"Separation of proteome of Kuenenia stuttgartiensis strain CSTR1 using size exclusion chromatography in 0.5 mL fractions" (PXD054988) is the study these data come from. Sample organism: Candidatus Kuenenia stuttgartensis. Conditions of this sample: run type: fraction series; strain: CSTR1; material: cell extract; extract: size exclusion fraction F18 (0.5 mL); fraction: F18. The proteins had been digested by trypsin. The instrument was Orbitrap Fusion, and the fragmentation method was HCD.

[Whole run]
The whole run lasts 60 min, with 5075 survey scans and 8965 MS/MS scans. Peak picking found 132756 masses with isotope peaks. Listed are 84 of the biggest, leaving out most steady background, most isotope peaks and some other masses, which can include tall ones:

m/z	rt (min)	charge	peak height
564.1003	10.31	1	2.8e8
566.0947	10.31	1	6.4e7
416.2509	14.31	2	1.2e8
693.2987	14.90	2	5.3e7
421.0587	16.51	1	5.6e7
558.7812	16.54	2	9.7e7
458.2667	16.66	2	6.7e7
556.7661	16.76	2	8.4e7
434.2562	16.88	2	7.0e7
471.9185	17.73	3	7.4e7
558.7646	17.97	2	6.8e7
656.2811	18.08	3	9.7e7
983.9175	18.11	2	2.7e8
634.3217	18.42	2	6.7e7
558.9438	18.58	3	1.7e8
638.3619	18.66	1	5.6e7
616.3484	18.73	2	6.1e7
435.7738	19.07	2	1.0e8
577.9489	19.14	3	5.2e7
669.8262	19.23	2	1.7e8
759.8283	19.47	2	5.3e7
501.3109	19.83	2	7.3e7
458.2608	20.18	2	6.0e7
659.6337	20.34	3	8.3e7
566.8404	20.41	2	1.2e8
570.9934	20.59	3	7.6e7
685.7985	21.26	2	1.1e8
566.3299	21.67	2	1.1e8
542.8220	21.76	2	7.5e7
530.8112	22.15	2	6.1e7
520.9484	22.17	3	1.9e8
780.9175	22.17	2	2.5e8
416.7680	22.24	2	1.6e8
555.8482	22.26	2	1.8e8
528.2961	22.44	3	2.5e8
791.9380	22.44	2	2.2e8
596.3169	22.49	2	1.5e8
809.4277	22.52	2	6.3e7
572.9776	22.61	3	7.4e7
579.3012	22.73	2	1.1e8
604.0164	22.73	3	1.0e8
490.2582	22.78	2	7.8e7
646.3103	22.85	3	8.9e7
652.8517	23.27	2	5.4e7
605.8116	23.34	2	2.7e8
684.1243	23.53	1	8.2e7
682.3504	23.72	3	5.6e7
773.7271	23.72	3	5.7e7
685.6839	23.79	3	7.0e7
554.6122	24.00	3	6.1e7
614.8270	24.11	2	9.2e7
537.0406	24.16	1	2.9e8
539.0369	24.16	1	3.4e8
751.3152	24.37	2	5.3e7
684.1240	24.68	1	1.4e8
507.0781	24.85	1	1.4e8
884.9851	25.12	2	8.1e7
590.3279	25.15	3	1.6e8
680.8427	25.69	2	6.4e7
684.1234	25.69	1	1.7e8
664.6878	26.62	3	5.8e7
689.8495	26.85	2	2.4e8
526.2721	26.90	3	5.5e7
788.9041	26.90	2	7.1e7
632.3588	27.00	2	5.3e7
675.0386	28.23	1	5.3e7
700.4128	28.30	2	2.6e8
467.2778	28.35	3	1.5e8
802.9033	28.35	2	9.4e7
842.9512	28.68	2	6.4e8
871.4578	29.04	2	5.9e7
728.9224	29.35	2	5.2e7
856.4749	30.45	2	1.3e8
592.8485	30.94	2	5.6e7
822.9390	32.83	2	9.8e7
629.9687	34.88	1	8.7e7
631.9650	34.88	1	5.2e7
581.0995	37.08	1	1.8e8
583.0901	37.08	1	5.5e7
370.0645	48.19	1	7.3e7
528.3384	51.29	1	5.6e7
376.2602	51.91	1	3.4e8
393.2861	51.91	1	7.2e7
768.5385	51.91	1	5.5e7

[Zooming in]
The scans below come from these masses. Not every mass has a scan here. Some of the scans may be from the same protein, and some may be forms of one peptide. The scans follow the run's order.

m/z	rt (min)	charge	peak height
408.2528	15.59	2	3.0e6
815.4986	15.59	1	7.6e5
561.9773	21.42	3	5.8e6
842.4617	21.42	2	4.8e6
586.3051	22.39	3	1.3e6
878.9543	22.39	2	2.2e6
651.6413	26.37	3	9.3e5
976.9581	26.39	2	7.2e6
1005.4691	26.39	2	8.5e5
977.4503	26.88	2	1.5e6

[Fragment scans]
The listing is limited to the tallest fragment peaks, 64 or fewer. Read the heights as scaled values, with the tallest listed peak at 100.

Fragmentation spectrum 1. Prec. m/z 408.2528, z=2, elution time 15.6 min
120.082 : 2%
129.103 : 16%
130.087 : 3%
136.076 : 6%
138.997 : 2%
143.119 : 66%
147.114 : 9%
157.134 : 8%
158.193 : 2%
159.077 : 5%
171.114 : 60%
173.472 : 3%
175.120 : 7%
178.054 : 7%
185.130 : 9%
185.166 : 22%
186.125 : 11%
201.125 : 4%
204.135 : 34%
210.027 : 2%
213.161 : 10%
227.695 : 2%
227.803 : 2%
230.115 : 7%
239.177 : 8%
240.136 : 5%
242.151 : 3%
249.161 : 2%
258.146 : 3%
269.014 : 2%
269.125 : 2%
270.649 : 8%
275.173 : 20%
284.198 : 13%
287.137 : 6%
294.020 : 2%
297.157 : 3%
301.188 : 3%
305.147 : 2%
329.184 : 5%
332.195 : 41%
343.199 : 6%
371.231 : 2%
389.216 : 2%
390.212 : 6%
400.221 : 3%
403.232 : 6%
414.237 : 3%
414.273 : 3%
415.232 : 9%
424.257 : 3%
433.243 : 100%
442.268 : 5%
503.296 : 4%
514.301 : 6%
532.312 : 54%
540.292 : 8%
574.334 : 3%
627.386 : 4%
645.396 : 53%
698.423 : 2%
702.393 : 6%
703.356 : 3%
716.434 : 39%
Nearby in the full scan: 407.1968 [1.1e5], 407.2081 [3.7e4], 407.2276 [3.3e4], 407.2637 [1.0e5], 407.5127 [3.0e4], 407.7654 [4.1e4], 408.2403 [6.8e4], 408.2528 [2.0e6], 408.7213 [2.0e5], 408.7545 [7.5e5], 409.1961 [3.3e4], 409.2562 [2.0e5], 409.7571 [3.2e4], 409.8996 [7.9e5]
Identified fragments: 129.10 y1-H2O, 130.09 y1-NH3, 143.12 a2, 147.11 y1, 157.13 int(AL-CO), 159.08 int(TG), 171.11 b2, 185.13 int(AL), 185.17 int(LV-CO), 186.13 y2-H2O, 201.13 int(VT), 204.14 y2, 213.16 int(LV), 230.12 int(TGA), 258.15 y3-NH3, 275.17 y3, 284.20 b3, 287.14 int(TGAG), 329.18 int(VTGA), 332.20 y4, 371.23 int(LVTG), 415.23 y5-H2O, 433.24 y5, 514.30 y6-H2O, 532.31 y6, 627.39 y7-H2O, 645.40 y7, 698.42 y8-H2O, 716.43 y8
Ranking:
- VALVTGAGK (high, 99%)
Protein: 3-oxoacyl-[acyl-carrier-protein] reductase FabG (fabG, Q1PVP3, Kuenenia stuttgartiensis)

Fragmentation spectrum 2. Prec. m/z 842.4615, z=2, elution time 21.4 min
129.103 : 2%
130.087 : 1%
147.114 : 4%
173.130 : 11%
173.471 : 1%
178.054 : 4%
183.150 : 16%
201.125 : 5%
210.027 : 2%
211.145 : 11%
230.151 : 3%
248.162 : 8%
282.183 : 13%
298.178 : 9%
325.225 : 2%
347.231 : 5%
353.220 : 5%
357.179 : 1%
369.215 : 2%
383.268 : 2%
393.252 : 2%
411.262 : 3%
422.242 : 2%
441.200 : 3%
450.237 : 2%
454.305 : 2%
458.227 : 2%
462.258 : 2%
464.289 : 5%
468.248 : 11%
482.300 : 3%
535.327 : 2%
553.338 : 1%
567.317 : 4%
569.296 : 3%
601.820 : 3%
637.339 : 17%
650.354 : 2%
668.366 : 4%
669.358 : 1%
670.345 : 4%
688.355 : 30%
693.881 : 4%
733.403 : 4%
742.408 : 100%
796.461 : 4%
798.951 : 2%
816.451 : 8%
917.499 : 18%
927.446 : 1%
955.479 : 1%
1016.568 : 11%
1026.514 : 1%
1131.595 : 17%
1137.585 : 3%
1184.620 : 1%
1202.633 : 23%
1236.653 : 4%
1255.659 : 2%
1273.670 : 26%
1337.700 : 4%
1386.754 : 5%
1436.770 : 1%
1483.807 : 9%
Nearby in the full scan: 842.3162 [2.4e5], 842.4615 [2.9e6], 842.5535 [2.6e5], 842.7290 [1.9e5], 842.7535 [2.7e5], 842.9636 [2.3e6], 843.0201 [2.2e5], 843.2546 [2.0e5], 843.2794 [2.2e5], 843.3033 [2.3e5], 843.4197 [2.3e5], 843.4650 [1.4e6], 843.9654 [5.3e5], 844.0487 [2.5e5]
Identified fragments: 129.10 y1-H2O, 130.09 y1-NH3, 147.11 y1, 173.13 a2, 183.15 int(LP-CO), 201.13 b2, 211.15 int(LP), 230.15 y2-H2O, 248.16 y2, 282.18 int(PIA), 298.18 b3, 347.23 y3, 353.22 int(PIAA), 357.18 int(AADV), 383.27 a4, 393.25 b4-H2O, 411.26 b4, 441.20 int(PEDV), 454.31 a5, 462.26 y4, 464.29 b5-H2O, 468.25 int(PIAAD), 482.30 b5, 535.33 b6-H2O, 553.34 b6, 567.32 int(PIAADV), 601.82 y11++, 637.34 y12++, 650.35 b7-H2O, 668.37 b7, 669.36 b13++, 670.35 y6-H2O, 688.36 y6, 693.88 y13++, 733.40 y14-H2O++, 742.41 y14++, 798.95 y15++, 816.45 y7, 917.50 y8, 1016.57 y9, 1131.60 y10, 1184.62 y11-H2O, 1202.63 y11, 1255.66 y12-H2O, 1273.67 y12, 1337.70 b13, 1386.75 y13, 1436.77 b14, 1483.81 y14
Ranking:
- SLPIAADVTKPEDVTK (high, 99%)
Protein: 3-oxoacyl-[acyl-carrier-protein] reductase FabG (fabG, Q1PVP3, Kuenenia stuttgartiensis)

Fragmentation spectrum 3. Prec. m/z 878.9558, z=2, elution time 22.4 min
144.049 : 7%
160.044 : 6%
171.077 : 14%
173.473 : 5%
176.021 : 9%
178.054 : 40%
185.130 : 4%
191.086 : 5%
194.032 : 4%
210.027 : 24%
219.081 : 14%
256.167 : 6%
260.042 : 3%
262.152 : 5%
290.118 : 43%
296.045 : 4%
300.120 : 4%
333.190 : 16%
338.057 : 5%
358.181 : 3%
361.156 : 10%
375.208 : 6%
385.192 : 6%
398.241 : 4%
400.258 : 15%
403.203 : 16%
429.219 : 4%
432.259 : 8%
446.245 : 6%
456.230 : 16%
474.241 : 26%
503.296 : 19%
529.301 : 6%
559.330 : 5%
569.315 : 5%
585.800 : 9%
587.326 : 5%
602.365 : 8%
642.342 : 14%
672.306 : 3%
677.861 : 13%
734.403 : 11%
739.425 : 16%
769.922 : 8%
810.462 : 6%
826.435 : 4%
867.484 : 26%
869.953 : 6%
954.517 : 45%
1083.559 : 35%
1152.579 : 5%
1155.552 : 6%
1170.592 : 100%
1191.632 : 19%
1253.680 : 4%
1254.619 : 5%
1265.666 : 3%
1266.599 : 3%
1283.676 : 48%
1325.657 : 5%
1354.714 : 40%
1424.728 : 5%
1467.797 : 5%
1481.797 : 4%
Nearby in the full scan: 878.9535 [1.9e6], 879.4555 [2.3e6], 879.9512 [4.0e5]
Identified fragments: 185.13 int(AL), 191.09 a2, 219.08 b2, 256.17 int(ALA), 262.15 y2, 290.12 b3, 333.19 y3, 375.21 a4, 385.19 b4-H2O, 403.20 b4, 432.26 y4, 446.25 a5, 456.23 b5-H2O, 474.24 b5, 503.30 y5, 559.33 a6, 569.32 b6-H2O, 585.80 y12++, 587.33 b6, 602.37 y6, 642.34 y13++, 677.86 y14++, 734.40 y15++, 739.43 y7, 769.92 y16++, 810.46 y8, 826.44 y17-H2O++, 867.48 y9, 869.95 precursor-H2O++, 954.52 y10, 1083.56 y11, 1152.58 y12-H2O, 1155.55 b12, 1170.59 y12, 1254.62 b13, 1265.67 y13-H2O, 1283.68 y13, 1325.66 b14, 1354.71 y14, 1424.73 b15, 1467.80 y15
Ranking:
- SMALALSESGAHVAVASR (high, 99%)
Protein: 3-oxoacyl-[acyl-carrier-protein] reductase FabG (fabG, Q1PVP3, Kuenenia stuttgartiensis)

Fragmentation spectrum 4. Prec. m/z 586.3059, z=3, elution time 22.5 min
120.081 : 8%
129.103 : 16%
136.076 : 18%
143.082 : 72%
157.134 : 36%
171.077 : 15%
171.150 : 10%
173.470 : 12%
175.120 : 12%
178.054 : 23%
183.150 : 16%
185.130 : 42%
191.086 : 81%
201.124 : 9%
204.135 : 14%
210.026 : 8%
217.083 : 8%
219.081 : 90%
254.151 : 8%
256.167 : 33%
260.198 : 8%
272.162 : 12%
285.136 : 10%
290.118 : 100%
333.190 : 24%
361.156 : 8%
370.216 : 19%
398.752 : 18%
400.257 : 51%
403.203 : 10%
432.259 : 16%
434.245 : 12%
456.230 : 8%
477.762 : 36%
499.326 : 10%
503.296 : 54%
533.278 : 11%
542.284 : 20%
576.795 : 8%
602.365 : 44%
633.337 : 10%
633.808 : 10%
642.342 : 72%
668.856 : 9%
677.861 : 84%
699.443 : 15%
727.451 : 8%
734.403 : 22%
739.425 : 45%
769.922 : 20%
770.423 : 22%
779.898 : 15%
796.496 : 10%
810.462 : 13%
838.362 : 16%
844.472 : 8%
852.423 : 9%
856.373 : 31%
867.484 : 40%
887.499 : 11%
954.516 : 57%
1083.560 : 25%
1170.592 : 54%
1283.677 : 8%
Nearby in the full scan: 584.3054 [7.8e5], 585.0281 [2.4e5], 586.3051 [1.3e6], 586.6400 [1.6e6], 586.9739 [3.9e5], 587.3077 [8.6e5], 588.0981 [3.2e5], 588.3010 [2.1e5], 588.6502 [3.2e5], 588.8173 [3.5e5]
The same neutral mass as scan 3, at another charge and at about the same time. The peaks in common include that scan's y10, y11, y12, y13, y13++, y14++, y15++ and y16++.
Identified fragments: 157.13 int(AL-CO), 175.12 y1, 185.13 int(AL), 191.09 a2, 201.12 int(LS), 217.08 int(SE), 219.08 b2, 254.15 int(ALS-H2O), 256.17 int(ALA), 272.16 int(ALS), 290.12 b3, 333.19 y3, 370.22 y7++, 403.20 b4, 432.26 y4, 434.25 y9++, 456.23 b5-H2O, 477.76 y10++, 503.30 y5, 533.28 y11-H2O++, 542.28 y11++, 576.80 y12-H2O++, 602.37 y6, 633.34 y13-H2O++, 642.34 y13++, 668.86 y14-H2O++, 677.86 y14++, 734.40 y15++, 739.43 y7, 769.92 y16++, 770.42 y16++ 13C, 810.46 y8, 867.48 y9, 954.52 y10, 1083.56 y11, 1170.59 y12, 1283.68 y13
Ranking:
- SMALALSESGAHVAVASR (high, 99%)
Protein: 3-oxoacyl-[acyl-carrier-protein] reductase FabG (fabG, Q1PVP3, Kuenenia stuttgartiensis)

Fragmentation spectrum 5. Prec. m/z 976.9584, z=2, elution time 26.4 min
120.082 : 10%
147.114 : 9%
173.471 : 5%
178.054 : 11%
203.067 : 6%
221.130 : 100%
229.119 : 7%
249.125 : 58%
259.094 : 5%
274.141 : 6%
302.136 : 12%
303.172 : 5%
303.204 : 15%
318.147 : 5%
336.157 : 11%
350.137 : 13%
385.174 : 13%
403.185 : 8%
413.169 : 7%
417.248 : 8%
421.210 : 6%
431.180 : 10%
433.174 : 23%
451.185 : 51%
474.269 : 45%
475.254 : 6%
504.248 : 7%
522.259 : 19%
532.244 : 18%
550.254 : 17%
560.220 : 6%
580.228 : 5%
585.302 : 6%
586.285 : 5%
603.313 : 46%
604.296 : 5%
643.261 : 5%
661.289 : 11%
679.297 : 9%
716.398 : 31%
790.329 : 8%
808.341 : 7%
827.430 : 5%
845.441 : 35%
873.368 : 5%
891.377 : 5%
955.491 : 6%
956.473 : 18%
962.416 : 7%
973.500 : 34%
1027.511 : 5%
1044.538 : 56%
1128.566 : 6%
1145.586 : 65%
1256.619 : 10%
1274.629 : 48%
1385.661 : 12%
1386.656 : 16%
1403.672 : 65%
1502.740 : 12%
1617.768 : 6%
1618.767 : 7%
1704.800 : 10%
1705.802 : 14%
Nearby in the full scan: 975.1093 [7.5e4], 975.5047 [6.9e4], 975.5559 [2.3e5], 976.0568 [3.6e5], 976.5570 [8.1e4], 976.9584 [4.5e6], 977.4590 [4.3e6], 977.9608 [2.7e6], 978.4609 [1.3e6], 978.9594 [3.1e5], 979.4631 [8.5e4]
Identified fragments: 120.08 F immonium, 147.11 y1, 203.07 int(SD), 221.13 a2, 229.12 int(VE), 249.13 b2, 259.09 int(EE), 302.14 int(SDV), 303.20 y3, 318.15 b3-H2O, 336.16 b3, 350.14 int(FSD), 417.25 y4, 431.18 int(SDVE), 433.17 b4-H2O, 451.19 b4, 474.27 y5, 522.26 a5, 532.24 b5-H2O, 550.25 b5, 585.30 y6-H2O, 586.29 y6-NH3, 603.31 y6, 661.29 b6-H2O, 679.30 b6, 716.40 y7, 790.33 b7-H2O, 808.34 b7, 827.43 y8-H2O, 845.44 y8, 891.38 b8-H2O, 955.49 y9-H2O, 956.47 y9-NH3, 962.42 b9-H2O, 973.50 y9, 1027.51 y10-NH3, 1044.54 y10, 1128.57 y11-NH3, 1145.59 y11, 1256.62 y12-H2O, 1274.63 y12, 1385.66 y13-H2O, 1386.66 y13-NH3, 1403.67 y13, 1502.74 y14, 1617.77 y15, 1618.77 y15 13C, 1704.80 y16, 1705.80 y16 13C
Ranking:
- TFSDVEETAQEIEGNGVK (high, 99%)
Protein: 3-oxoacyl-[acyl-carrier-protein] reductase FabG (fabG, Q1PVP3, Kuenenia stuttgartiensis)

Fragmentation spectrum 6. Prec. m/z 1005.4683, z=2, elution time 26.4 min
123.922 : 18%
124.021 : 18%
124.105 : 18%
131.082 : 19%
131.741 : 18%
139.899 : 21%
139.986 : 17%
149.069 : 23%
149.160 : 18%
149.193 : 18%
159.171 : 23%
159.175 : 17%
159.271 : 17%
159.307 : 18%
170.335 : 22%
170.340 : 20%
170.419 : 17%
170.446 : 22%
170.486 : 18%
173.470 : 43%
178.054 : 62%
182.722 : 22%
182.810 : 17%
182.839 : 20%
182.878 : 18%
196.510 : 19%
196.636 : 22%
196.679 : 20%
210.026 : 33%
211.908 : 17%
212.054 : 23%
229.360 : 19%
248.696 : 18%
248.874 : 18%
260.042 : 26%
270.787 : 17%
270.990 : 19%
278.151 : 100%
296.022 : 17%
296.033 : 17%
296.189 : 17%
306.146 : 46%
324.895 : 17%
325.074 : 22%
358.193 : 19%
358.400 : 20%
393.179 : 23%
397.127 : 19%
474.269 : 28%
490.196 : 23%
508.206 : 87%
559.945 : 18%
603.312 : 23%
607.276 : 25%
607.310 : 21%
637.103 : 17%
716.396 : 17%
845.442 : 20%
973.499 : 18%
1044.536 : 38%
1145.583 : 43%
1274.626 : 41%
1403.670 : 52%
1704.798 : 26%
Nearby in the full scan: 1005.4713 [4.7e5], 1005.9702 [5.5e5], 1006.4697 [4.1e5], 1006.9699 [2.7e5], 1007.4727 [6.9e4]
Against scan 5, the neutral mass is about 57.02 Da heavier. The peaks in common include scan 5's y7, y8, y9, y10, y11, y12, y13 and y16. Moved by the same mass: that scan's b2 to 306.15, b3 to 393.18, b4 to 508.21, b5 to 607.28.
Identified fragments: 131.08 a1, 278.15 a2, 306.15 b2, 393.18 b3, 474.27 y5, 490.20 b4-H2O, 508.21 b4, 603.31 y6, 607.28 b5, 716.40 y7, 845.44 y8, 973.50 y9, 1044.54 y10, 1145.58 y11, 1274.63 y12, 1403.67 y13, 1704.80 y16
Ranking:
- [Carbamidomethyl]-TFSDVEETAQEIEGNGVK (low, 60%)
Protein: 3-oxoacyl-[acyl-carrier-protein] reductase FabG (fabG, Q1PVP3, Kuenenia stuttgartiensis), if the peptide is right

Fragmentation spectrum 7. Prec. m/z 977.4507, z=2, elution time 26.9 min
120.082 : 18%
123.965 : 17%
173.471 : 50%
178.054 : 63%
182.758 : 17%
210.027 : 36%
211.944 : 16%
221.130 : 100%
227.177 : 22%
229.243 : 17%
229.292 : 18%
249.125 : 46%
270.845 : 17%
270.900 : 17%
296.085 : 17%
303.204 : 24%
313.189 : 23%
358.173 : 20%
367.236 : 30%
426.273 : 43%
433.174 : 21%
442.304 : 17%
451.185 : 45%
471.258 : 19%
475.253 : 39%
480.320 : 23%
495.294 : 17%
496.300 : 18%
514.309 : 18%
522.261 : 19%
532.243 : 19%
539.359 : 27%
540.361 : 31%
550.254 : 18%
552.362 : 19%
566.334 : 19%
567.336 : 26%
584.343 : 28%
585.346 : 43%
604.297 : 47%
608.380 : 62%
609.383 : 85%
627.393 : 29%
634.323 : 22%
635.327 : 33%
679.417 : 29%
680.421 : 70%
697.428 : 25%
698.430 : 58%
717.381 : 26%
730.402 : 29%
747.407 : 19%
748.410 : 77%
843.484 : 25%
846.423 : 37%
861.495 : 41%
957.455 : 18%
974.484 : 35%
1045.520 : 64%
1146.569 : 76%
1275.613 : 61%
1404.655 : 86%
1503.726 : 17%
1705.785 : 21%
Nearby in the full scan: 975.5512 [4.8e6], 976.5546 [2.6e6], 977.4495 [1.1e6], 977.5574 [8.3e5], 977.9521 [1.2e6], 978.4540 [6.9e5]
Relative to scan 5, this peptide measures about 0.98 Da heavier. Recurring here: scan 5's b2, b4, b5 and y3. Shifted by that mass: scan 5's y5 to 475.25, y6 to 604.30, y7 to 717.38, y8 to 846.42, y9 to 974.48.
Identified fragments: 120.08 F immonium, 221.13 a2, 249.13 b2, 303.20 y3, 433.17 b4-H2O, 451.19 b4, 475.25 y5, 522.26 a5, 532.24 b5-H2O, 550.25 b5, 604.30 y6, 717.38 y7, 846.42 y8, 957.46 y9-NH3, 974.48 y9, 1045.52 y10, 1146.57 y11, 1275.61 y12, 1404.66 y13, 1503.73 y14, 1705.79 y16
Ranking:
- TFSDVEETAQEIEGN[Deamidated]GVK (fairly high, 95%)
Protein: 3-oxoacyl-[acyl-carrier-protein] reductase FabG (fabG, Q1PVP3, Kuenenia stuttgartiensis)

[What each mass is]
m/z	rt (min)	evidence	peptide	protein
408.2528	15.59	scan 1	VALVTGAGK	fabG
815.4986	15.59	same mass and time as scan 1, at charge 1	VALVTGAGK	fabG
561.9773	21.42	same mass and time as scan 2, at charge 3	SLPIAADVTKPEDVTK	fabG
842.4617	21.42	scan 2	SLPIAADVTKPEDVTK	fabG
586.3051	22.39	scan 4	SMALALSESGAHVAVASR	fabG
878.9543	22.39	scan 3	SMALALSESGAHVAVASR	fabG
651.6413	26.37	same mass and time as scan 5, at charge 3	TFSDVEETAQEIEGNGVK	fabG
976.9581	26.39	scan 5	TFSDVEETAQEIEGNGVK	fabG
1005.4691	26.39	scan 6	[Carbamidomethyl]-TFSDVEETAQEIEGNGVK (uncertain)	fabG, if the peptide is right
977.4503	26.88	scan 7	TFSDVEETAQEIEGN[Deamidated]GVK	fabG

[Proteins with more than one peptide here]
- Scans 1, 2, 3, 4, 5 and 7: 4 peptides of 3-oxoacyl-[acyl-carrier-protein] reductase FabG (fabG, Q1PVP3, Kuenenia stuttgartiensis). These scans cover residues 12-20 and 25-76 of its 254 residues. Scan 6 may belong here too.